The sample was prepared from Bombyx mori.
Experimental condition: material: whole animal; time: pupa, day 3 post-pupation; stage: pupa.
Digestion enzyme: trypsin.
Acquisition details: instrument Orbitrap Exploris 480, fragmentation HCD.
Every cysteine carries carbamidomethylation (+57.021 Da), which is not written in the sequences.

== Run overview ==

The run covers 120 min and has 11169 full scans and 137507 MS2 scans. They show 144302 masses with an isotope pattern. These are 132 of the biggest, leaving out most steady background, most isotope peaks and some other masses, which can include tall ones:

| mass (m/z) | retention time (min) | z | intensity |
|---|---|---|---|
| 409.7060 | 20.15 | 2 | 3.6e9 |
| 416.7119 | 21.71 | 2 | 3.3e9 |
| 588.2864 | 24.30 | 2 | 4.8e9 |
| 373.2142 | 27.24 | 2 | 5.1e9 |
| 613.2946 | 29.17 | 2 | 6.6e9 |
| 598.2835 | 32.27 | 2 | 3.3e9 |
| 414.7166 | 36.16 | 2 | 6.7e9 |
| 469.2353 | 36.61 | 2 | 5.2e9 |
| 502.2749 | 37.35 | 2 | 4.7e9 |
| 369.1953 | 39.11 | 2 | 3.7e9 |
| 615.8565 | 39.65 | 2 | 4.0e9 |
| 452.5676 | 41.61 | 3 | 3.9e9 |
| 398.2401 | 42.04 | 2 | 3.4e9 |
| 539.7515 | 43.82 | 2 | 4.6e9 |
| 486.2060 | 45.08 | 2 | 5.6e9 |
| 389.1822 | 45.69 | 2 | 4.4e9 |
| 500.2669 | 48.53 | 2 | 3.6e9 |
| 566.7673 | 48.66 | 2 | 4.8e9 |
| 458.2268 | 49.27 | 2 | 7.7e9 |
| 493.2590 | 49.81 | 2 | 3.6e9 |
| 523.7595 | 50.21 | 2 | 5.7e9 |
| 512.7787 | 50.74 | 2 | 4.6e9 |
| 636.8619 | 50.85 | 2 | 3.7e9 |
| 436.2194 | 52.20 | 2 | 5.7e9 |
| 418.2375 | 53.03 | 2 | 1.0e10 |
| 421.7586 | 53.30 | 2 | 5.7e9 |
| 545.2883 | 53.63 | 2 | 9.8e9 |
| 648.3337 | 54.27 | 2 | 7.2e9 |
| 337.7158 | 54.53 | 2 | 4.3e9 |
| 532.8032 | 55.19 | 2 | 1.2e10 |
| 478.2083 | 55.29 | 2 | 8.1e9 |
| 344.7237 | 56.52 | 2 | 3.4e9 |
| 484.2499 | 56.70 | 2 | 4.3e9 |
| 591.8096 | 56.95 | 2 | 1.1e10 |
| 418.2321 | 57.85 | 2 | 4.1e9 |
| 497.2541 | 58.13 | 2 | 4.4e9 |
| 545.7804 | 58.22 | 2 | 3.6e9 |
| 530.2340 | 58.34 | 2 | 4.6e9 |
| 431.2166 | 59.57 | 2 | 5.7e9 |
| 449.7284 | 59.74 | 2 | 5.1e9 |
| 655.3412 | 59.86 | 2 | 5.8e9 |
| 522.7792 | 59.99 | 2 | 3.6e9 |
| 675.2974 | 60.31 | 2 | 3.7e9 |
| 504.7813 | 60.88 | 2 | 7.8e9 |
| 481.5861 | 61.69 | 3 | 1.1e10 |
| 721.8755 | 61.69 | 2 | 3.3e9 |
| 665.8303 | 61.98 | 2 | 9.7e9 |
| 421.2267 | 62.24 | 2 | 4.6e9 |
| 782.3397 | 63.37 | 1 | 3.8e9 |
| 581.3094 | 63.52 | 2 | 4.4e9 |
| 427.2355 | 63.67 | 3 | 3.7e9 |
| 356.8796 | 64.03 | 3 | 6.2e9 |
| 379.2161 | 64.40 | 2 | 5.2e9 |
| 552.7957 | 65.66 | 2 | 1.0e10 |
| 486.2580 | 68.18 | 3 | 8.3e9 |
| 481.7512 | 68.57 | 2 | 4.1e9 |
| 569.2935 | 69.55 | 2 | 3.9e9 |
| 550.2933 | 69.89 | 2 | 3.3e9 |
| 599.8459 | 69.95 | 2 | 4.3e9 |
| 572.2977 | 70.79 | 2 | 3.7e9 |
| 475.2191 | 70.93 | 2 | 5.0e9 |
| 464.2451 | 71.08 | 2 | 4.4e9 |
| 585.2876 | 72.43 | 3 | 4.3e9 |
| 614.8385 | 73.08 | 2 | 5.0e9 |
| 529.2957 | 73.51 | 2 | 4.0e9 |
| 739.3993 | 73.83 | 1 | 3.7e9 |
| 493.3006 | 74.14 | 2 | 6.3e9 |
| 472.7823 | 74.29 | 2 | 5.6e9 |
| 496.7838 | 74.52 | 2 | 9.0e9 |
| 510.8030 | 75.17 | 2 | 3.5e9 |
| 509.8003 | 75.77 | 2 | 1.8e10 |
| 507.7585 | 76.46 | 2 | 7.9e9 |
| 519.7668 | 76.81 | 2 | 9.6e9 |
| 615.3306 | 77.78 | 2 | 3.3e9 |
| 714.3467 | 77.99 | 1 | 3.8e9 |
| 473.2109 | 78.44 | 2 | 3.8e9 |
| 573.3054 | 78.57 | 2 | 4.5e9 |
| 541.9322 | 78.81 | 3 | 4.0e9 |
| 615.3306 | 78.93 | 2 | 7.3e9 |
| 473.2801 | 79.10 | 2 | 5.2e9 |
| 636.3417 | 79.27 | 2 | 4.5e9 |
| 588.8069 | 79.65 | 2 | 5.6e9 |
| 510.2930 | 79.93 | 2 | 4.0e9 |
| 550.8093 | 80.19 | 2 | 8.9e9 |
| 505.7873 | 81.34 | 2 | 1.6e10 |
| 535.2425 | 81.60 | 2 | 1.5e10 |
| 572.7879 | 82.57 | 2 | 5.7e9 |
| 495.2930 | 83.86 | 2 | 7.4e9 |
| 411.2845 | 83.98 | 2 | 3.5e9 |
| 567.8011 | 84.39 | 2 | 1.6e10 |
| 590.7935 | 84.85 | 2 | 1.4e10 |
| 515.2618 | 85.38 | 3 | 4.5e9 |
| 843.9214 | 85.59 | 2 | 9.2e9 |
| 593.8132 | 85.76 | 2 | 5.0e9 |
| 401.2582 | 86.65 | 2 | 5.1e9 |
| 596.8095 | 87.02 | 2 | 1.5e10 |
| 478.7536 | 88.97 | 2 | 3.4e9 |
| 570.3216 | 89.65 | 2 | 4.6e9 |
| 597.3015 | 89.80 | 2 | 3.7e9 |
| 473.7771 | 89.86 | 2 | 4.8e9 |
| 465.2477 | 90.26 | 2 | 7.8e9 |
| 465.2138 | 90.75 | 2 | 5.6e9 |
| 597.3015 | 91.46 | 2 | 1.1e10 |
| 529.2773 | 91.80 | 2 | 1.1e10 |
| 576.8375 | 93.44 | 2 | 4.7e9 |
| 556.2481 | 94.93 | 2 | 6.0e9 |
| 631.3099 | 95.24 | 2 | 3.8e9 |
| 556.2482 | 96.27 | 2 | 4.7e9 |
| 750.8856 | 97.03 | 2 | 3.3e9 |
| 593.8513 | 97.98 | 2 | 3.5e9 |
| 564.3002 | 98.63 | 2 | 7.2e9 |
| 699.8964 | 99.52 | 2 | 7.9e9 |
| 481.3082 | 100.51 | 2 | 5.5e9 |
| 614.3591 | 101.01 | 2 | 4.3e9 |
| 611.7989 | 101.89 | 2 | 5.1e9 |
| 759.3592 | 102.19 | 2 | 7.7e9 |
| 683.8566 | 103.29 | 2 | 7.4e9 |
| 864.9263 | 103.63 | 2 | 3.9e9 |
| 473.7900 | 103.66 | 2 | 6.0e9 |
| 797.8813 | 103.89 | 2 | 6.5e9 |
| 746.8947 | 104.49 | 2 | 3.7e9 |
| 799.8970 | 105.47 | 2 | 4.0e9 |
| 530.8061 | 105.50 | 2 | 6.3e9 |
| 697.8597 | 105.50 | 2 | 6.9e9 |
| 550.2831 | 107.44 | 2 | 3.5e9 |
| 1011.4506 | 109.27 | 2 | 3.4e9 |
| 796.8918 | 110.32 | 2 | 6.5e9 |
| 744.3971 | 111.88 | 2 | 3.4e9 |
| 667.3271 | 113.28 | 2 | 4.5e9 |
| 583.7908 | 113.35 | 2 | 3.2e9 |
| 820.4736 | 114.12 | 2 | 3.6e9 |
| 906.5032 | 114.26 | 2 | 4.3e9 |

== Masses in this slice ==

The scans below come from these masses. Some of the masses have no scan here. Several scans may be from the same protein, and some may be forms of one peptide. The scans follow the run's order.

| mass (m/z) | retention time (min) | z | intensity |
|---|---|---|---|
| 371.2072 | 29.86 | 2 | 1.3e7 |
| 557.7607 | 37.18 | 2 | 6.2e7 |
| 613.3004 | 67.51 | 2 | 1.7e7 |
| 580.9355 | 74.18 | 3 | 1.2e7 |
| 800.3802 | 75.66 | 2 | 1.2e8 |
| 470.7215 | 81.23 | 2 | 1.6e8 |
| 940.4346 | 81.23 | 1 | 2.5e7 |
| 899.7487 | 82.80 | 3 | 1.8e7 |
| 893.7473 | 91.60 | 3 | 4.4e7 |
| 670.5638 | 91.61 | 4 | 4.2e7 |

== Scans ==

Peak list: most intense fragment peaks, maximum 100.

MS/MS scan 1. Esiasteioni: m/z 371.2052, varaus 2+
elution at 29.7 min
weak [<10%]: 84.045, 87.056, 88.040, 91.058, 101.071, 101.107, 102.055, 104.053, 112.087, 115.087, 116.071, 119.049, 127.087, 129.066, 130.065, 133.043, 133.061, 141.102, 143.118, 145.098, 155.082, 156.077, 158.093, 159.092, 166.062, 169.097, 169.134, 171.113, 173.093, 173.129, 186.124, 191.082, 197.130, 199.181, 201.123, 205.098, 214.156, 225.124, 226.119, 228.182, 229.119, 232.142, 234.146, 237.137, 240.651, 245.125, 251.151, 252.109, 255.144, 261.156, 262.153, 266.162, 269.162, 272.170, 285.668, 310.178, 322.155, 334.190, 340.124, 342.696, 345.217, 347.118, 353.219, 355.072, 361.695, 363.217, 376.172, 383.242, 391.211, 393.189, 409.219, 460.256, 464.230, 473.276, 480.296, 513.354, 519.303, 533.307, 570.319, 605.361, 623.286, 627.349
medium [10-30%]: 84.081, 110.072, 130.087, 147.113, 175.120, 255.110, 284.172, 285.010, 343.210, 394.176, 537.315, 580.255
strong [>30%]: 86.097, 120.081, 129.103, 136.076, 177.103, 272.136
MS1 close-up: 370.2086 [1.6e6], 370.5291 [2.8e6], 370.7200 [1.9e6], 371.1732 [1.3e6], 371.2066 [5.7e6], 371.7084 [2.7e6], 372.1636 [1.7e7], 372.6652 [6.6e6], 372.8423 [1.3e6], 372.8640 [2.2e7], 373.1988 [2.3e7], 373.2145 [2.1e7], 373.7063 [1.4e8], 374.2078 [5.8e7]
Peptide call: GFGPVHK, 99%
Peak identities: a2 = 177.103, imm. F = 120.081, y1-H2O = 129.103, imm. K-NH3 = 84.081, y5 = 537.315, imm. H = 110.072, y1 = 147.113, y2 = 284.172, y1-NH3 = 130.087, b2 = 205.098, internal-GPVH = 391.211, y2-H2O = 266.162, y4 = 480.296, y5^2 = 269.162, y4^2 = 240.651, y3 = 383.242, internal-PVH = 334.190, y6^2 = 342.696, imm. K = 101.107

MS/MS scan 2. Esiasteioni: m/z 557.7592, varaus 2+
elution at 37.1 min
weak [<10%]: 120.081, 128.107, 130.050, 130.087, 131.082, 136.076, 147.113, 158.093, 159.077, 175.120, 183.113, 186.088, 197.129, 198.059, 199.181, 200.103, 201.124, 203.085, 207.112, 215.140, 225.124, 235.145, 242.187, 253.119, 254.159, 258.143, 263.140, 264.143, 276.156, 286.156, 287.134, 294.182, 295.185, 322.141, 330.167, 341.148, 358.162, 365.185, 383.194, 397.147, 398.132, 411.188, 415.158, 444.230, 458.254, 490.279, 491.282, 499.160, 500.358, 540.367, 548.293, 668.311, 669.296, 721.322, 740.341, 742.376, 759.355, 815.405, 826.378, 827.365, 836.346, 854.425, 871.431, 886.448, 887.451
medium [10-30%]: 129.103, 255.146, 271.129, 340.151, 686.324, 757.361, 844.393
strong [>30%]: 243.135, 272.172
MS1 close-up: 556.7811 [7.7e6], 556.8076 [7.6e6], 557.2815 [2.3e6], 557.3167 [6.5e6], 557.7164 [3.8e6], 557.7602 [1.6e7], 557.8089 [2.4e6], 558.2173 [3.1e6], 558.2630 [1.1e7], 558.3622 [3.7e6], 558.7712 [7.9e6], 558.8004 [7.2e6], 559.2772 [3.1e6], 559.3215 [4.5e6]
Peptide call: (+42.01)-DLSAQGNDPR, 80%
Peak identities: y2 = 272.172, a2 = 243.135, y8 = 844.393, y7 = 757.361, b3-H2O = 340.151, b2 = 271.129, y2-NH3 = 255.146, y6 = 686.324, y1 = 175.120, b2-H2O = 253.119, a1 = 130.050, b3 = 358.162, internal-LS-H2O = 183.113, internal-LS = 201.124, y6-NH3 = 669.296, b4-H2O = 411.188, internal-SA = 159.077, y8-NH3 = 827.365, internal-SA-CO = 131.082, internal-QGND = 415.158, y7-NH3 = 740.341, a3 = 330.167, internal-AQ = 200.103, internal-QG = 186.088, y6-H2O = 668.311, y1-NH3 = 158.093, y8-H2O = 826.378, internal-SAQ = 287.134

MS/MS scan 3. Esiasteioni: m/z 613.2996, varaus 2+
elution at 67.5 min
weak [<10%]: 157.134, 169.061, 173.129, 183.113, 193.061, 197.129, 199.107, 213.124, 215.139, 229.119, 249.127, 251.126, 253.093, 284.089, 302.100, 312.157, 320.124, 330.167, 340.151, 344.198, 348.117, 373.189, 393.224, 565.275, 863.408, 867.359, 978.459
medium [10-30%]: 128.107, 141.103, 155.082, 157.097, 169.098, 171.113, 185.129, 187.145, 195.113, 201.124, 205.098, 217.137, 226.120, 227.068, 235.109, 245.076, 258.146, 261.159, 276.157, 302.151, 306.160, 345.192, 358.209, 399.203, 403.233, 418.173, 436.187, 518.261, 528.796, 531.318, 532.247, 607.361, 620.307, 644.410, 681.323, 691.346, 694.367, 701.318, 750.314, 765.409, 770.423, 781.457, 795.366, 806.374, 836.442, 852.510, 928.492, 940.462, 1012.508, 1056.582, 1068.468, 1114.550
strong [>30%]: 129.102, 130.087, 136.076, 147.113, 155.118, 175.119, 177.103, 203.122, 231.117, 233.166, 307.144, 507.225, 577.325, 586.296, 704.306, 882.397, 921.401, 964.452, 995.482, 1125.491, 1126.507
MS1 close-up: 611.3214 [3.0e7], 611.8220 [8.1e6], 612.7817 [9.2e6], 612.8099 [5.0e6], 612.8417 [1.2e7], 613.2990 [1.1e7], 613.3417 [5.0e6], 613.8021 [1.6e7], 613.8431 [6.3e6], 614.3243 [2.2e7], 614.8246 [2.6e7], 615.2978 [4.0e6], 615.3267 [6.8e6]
Peptide call: VMLSNYDLDR, 99%
Peak identities: a2 = 203.122, y8 = 995.482, y7 = 882.397, imm. Y = 136.076, y1 = 175.119, b2 = 231.117, y6 = 795.366, y3 = 403.233, y5 = 681.323, y4 = 518.261, y8-NH3 = 978.459, b3 = 344.198

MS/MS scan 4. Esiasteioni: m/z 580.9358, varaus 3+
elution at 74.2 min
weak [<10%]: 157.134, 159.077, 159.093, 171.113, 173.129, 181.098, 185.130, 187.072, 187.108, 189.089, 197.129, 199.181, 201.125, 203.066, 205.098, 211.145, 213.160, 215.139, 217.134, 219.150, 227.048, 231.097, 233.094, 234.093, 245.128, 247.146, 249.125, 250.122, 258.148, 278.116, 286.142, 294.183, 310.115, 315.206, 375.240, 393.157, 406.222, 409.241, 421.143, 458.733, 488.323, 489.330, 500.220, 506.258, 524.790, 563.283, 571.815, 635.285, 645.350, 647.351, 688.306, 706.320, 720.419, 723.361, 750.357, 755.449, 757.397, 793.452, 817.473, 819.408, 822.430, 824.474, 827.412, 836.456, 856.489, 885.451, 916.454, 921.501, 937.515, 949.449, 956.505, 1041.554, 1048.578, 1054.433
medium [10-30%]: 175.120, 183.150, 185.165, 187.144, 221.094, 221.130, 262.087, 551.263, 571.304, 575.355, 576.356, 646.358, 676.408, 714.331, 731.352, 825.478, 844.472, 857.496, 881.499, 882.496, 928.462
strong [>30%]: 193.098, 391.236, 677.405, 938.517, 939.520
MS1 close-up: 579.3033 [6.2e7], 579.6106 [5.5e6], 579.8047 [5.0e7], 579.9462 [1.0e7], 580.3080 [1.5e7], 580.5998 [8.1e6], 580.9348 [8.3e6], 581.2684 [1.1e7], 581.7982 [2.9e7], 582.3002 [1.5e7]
Peptide call: TCQGDHLTLYCPFK selected as M+1, 90%
Peak identities: y3 = 391.236, y7 = 928.462, y4 = 551.263, y12-NH3^2 = 731.352, b2 = 262.087, y5 = 714.331, y6 = 827.412, y2 = 294.183, a2 = 234.093, y8 = 1041.554

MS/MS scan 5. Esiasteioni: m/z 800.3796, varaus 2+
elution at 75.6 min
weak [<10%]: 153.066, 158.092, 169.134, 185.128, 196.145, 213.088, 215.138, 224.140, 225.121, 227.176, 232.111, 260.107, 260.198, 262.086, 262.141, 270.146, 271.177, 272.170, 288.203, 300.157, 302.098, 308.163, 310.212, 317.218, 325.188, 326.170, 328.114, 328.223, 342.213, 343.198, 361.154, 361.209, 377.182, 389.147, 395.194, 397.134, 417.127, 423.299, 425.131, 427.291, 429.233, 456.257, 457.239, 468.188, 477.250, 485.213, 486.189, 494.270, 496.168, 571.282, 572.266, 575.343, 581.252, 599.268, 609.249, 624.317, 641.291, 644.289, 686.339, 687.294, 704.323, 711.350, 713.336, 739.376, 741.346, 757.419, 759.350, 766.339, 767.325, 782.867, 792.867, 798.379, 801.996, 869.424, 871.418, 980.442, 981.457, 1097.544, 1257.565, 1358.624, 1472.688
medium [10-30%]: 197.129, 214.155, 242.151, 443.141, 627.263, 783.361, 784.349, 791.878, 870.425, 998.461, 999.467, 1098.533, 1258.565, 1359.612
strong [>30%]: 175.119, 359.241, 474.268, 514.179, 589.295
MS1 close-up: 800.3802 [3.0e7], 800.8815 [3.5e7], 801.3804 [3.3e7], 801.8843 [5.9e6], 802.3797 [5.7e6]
Peptide call: QLTCVEASSFCGLK, 99%
Peak identities: a2 = 214.155, y9 = 998.461, p-NH3^2 = 791.878, b2 = 242.151, y8 = 869.424, y4 = 477.250, y7 = 798.379, b3-H2O = 325.188, b3 = 343.198, b2-H2O = 224.140, b3-NH3 = 326.170, y6 = 711.350, y10 = 1097.544, y3 = 317.218, b2-NH3 = 225.121, y5 = 624.317, y12 = 1358.624, y9-H2O = 980.442, b4-H2O = 485.213, y2 = 260.198, b6-H2O = 713.336, y11 = 1257.565

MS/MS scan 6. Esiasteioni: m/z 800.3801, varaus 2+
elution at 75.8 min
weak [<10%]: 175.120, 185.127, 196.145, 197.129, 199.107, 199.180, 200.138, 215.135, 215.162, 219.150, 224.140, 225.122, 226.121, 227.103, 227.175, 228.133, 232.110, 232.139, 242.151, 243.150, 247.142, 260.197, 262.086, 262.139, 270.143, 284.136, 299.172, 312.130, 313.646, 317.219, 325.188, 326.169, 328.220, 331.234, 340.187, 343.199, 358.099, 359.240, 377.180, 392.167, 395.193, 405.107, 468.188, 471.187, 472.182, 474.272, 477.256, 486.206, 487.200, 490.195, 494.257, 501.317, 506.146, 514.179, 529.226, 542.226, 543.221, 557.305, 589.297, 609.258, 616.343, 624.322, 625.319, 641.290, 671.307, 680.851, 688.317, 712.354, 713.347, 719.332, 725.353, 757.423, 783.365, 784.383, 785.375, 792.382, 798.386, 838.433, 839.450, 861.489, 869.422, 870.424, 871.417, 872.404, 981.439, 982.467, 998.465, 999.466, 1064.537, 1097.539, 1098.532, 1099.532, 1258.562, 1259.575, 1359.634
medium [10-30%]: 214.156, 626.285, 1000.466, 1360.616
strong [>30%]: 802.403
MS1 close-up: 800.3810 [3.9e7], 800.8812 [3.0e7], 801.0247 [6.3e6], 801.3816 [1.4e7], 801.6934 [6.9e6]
Same precursor as scan 5 and at about the same time. Recurring here: that scan's y2, y3, y4, y5, y7, y8, y9 and y10.
Peptide call: QLTCVEASSFCGLK, 90%
Peak identities: a2 = 214.156, y9 = 998.465, b2 = 242.151, y2 = 260.197, y8 = 869.422, b3 = 343.199, y4 = 477.256, b2-H2O = 224.140, b3-H2O = 325.188, b3-NH3 = 326.169, y7 = 798.386, y3 = 317.219, b4-NH3 = 486.206, b2-NH3 = 225.122, y10 = 1097.539, y5 = 624.322, y9-NH3 = 981.439
Likely also present: VFDDQNLTCEDPEIVPHCGR [z=3] - y1 = 175.120, y2 = 232.139, y5 = 626.285, y6 = 725.353, y7 = 838.433, y9 = 1064.537

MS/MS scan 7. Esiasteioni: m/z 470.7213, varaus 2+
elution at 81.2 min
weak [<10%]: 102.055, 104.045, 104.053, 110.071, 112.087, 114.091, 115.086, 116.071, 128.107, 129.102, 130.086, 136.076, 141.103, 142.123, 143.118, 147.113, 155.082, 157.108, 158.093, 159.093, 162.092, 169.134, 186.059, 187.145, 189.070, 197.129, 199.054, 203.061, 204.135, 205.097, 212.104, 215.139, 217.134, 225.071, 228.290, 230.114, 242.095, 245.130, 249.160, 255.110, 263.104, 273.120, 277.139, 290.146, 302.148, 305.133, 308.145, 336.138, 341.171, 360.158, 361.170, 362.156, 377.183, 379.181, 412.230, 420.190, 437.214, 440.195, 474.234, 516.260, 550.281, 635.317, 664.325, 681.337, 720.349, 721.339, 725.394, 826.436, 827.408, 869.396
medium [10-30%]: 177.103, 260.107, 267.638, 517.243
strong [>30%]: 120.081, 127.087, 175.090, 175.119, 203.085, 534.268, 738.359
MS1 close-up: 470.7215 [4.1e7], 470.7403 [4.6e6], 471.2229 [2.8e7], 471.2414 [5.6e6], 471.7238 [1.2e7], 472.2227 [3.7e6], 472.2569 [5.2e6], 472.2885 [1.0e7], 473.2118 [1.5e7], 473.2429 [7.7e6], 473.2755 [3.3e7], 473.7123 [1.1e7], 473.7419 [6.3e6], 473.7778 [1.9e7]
Peptide call: AMGFPFDR, 99%
Peak identities: y4 = 534.268, y6 = 738.359, a2 = 175.090, y1 = 175.119, b2 = 203.085, imm. F = 120.081, b3 = 260.107, y4-NH3 = 517.243, y4^2 = 267.638, internal-GF-CO = 177.103, imm. M = 104.053, y5 = 681.337, internal-FP-CO = 217.134, y3 = 437.214, internal-PFD = 360.158, internal-MG = 189.070, internal-FP = 245.130, y7 = 869.396, y3-NH3 = 420.190, y2-NH3 = 273.120, y2 = 290.146, y6-NH3 = 721.339, y1-NH3 = 158.093, imm. R-NH3 = 112.087, internal-GF = 205.097, internal-GFP = 302.148, internal-MGF = 336.138, y4-H2O = 516.260, y6-NH3^2 = 361.170, y5^2 = 341.171, internal-FD = 263.104, y6-H2O = 720.349, b3-H2O = 242.095, y1-H2O = 157.108

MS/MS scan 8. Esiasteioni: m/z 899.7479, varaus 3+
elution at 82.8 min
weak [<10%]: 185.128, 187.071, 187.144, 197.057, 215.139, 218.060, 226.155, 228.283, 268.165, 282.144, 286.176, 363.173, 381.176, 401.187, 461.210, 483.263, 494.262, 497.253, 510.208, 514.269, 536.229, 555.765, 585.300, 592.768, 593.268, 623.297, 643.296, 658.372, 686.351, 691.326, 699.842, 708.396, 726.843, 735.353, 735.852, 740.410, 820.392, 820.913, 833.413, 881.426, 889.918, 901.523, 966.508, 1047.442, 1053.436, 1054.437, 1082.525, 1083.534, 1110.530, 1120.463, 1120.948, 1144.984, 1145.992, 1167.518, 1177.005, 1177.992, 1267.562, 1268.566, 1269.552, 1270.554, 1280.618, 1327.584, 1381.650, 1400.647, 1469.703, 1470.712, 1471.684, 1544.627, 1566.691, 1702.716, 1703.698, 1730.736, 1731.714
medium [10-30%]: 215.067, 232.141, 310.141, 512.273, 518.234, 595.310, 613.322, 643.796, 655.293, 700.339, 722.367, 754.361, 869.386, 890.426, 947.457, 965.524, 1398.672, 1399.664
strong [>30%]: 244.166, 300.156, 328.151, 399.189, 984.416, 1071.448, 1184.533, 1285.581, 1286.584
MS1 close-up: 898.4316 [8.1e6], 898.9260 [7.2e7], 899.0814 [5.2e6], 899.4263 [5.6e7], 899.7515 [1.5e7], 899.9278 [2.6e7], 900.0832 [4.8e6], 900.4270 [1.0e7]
Peptide call: RDELATFNYCGCGWPQHM(+15.99)LVPK selected as M+2, 85%
Peak identities: y2 = 244.166, b11-H2O^2 = 655.293, b8 = 947.457, y8 = 965.524, b6 = 686.351, y8-CH4SO = 901.523, b13 = 1544.627, b5 = 585.300, b9 = 1110.530, b7 = 833.413, y2-H2O = 226.155, b14 = 1730.736, y14-NH3 = 1731.714, y8^2 = 483.263, b10 = 1270.554, a14 = 1702.716, b19^2 = 1177.005, b18^2 = 1120.463, y6 = 740.410, y17-NH3^2 = 1047.442, b11 = 1327.584, b9^2 = 555.765, b4 = 514.269, a9+i = 1083.534, a9 = 1082.525

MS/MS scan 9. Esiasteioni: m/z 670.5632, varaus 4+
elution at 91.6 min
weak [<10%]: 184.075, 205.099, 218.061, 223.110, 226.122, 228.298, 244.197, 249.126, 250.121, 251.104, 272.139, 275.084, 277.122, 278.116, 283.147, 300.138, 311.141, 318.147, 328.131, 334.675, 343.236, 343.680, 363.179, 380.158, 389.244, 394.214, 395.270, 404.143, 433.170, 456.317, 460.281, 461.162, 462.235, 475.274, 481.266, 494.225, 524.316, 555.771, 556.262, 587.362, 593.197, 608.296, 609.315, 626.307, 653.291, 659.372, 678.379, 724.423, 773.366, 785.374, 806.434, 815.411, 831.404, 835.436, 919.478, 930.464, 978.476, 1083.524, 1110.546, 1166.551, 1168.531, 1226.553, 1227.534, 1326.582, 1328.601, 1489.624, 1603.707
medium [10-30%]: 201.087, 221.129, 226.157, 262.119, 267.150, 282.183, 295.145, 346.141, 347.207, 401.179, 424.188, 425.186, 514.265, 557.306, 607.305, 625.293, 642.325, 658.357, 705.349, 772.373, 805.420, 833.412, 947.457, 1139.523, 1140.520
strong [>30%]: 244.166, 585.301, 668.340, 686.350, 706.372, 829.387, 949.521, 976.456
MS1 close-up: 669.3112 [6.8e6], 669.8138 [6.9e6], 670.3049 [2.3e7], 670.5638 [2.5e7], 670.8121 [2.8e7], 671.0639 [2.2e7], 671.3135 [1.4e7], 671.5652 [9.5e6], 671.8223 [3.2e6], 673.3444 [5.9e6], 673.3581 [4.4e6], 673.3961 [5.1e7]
Peptide call: RDELATFNYCGCGWPQHMLVPK, 99%
Peak identities: y2 = 244.166, b6 = 686.350, b5 = 585.301, b6-H2O = 668.340, y8 = 949.521, internal-PQHMLV = 706.372, b8 = 947.457, b4 = 514.265, b7 = 833.412, y2-H2O = 226.157, b3 = 401.179, internal-PQHML = 607.305, a6 = 658.357, internal-FNY = 425.186, a5 = 557.306, a7 = 805.420, y12^2 = 705.349, y13^2 = 785.374, y8^2 = 475.274, b9 = 1110.546, b6-H2O^2 = 334.675, internal-PQH = 363.179, b9^2 = 555.771, internal-PQHM = 494.225, y3 = 343.236, b2 = 272.139, y6 = 724.423, b4-NH3^2 = 249.126, internal-GCG = 275.084, y7-NH3 = 835.436, y5 = 587.362, internal-CGW = 404.143, b7-H2O = 815.411, internal-GCGW = 461.162, b6^2 = 343.680, y4 = 456.317

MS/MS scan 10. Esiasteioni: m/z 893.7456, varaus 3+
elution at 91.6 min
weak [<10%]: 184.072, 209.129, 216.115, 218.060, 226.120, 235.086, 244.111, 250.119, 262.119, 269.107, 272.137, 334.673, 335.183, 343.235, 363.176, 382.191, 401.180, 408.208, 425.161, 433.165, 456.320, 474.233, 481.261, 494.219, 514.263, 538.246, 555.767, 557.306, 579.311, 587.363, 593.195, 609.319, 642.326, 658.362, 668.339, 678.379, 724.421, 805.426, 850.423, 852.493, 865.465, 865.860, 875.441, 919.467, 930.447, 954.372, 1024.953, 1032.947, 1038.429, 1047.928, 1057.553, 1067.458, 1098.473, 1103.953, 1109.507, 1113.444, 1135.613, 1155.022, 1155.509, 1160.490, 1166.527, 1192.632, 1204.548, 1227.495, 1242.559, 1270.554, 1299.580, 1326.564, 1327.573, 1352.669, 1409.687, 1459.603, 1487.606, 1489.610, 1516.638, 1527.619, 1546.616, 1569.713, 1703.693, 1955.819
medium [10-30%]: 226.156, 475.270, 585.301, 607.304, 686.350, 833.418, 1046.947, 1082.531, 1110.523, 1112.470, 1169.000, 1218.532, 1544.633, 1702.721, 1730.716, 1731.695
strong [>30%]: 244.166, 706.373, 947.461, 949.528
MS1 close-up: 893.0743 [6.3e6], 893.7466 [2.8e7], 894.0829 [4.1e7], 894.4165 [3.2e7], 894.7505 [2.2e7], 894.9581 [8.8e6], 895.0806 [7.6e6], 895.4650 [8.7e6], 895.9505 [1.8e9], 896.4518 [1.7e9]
The same neutral mass as scan 9, at another charge and at about the same time. The peaks in common include that scan's b9^2, y2, y3, y4, y5, y6, y8 and y8^2.
Peptide call: RDELATFNYCGCGWPQHMLVPK, 99%
Peak identities: y2 = 244.166, y8 = 949.528, internal-PQHMLV = 706.373, b8 = 947.461, b14 = 1730.716, b6 = 686.350, b19^2 = 1169.000, b9 = 1110.523, b13 = 1544.633, internal-PQHML = 607.304, b18^2 = 1112.470, b7 = 833.418, b5 = 585.301, y2-H2O = 226.156, b17^2 = 1046.947, a9 = 1082.531, a14 = 1702.721, y8^2 = 475.270, b20^2 = 1218.532, internal-PQHM = 494.219, b11 = 1327.573, y12 = 1409.687, y3 = 343.235, internal-PQH = 363.176, internal-HMLV = 481.261, b4 = 514.263, b9^2 = 555.767, b10 = 1270.554, y6 = 724.421, y10 = 1192.632, b16 = 1955.819, b6-H2O = 668.339, internal-PQ = 226.120, a7 = 805.426, y13 = 1569.713, internal-FN = 262.119, b3 = 401.180, internal-CG = 218.060, y20^2 = 1204.548, internal-HM = 269.107, internal-HML = 382.191, b12 = 1487.606, y5 = 587.363, b2 = 272.137, y9 = 1135.613, b14^2 = 865.860, b19-NH3^2 = 1160.490, b7-H2O^2 = 408.208, a13 = 1516.638, a8 = 919.467, a10 = 1242.559, y11 = 1352.669, b17-NH3^2 = 1038.429, a5 = 557.306, y4 = 456.320, internal-GW-CO = 216.115, b18-NH3^2 = 1103.953, b8^2 = 474.233, a11 = 1299.580, internal-GW = 244.111, b6-H2O^2 = 334.673, b13-NH3 = 1527.619

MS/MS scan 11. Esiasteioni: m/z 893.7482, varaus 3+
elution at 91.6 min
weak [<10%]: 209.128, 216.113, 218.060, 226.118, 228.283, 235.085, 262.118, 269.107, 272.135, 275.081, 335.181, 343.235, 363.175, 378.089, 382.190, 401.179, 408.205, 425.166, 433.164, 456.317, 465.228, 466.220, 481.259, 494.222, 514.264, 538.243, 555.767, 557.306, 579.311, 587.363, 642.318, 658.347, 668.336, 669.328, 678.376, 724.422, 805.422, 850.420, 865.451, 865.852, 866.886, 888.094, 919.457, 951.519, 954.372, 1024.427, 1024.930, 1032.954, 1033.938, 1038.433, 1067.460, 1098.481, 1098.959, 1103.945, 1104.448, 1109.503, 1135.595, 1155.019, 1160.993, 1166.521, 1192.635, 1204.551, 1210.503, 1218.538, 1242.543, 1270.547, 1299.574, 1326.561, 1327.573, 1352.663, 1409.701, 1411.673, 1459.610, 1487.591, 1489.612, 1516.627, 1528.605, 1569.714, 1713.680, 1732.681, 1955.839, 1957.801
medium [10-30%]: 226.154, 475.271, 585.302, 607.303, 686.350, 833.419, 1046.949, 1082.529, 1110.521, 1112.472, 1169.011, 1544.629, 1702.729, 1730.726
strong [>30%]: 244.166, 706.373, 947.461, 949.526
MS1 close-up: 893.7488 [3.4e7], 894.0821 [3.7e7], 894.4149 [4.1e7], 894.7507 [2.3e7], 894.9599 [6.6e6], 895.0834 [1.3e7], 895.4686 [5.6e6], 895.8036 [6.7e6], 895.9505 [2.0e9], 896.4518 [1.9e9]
The same neutral mass as scan 9, at another charge and at about the same time. Shared peaks include that scan's b9^2, y2, y3, y4, y5, y6, y8 and y8^2.
Peptide call: RDELATFNYCGCGWPQHMLVPK, 99%
Peak identities: y2 = 244.166, y8 = 949.526, b8 = 947.461, internal-PQHMLV = 706.373, b9 = 1110.521, b6 = 686.350, b18^2 = 1112.472, b14 = 1730.726, internal-PQHML = 607.303, b5 = 585.302, b13 = 1544.629, b19^2 = 1169.011, y2-H2O = 226.154, b7 = 833.419, y8^2 = 475.271, b17^2 = 1046.949, a9 = 1082.529, b20^2 = 1218.538, internal-PQHM = 494.222, b10 = 1270.547, internal-HMLV = 481.259, y12 = 1409.701, b11 = 1327.573, b4 = 514.264, y6 = 724.422, y3 = 343.235, a7 = 805.422, b6-H2O = 668.336, internal-PQ = 226.118, b9^2 = 555.767, b16 = 1955.839, b12 = 1487.591, y10 = 1192.635, b3 = 401.179, internal-CG = 218.060, internal-HML = 382.190, internal-FN = 262.118, internal-HM = 269.107, a13 = 1516.627, y20^2 = 1204.551, y5 = 587.363, b7-H2O^2 = 408.205, b2 = 272.135, y13 = 1569.714, y11 = 1352.663, b18-NH3^2+i = 1104.448, a11 = 1299.574, a5 = 557.306, b6-NH3 = 669.328, y9 = 1135.595, internal-GCG = 275.081, b14^2 = 865.852, b17-NH3^2 = 1038.433, b14-NH3 = 1713.680, internal-CGC = 378.089, b8-H2O^2 = 465.228, y4 = 456.317, b18-NH3^2 = 1103.945, a12 = 1459.610, y14^2 = 866.886

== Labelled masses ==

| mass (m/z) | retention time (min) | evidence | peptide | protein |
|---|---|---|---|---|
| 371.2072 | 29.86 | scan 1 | GFGPVHK | eIF3-S4 |
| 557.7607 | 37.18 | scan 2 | (+42.01)-DLSAQGNDPR (uncertain) | Phenoloxidase subunit 2 (Q27452), if the peptide is right |
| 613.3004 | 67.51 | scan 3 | VMLSNYDLDR | Phenoloxidase subunit 2 (Q27452) |
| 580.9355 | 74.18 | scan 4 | TCQGDHLTLYCPFK selected as M+1 | eIF3-S4 |
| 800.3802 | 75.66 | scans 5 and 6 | QLTCVEASSFCGLK | Phenoloxidase subunit 2 (Q27452) |
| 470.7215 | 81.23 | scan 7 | AMGFPFDR | Phenoloxidase subunit 2 (Q27452) |
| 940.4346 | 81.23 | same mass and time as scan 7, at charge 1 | AMGFPFDR | Phenoloxidase subunit 2 (Q27452) |
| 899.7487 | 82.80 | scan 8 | RDELATFNYCGCGWPQHM(+15.99)LVPK selected as M+2 | Phenoloxidase subunit 2 (Q27452) |
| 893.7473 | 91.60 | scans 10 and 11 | RDELATFNYCGCGWPQHMLVPK | Phenoloxidase subunit 2 (Q27452) |
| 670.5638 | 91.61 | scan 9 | RDELATFNYCGCGWPQHMLVPK | Phenoloxidase subunit 2 (Q27452) |

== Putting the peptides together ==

- Scans 1 and 4: 2 peptides of Eukaryotic translation initiation factor 3 subunit G (eIF3-S4, Q1HE00). These scans cover residues 130-143 and 214-220 of its 274 residues.
- Scans 3, 5, 6, 7, 8, 9, 10 and 11: 4 peptides of Phenoloxidase subunit 2 (Q27452). These scans cover residues 574-595, 607-616, 624-637 and 646-653 of its 693 residues. Scan 2 may belong here too.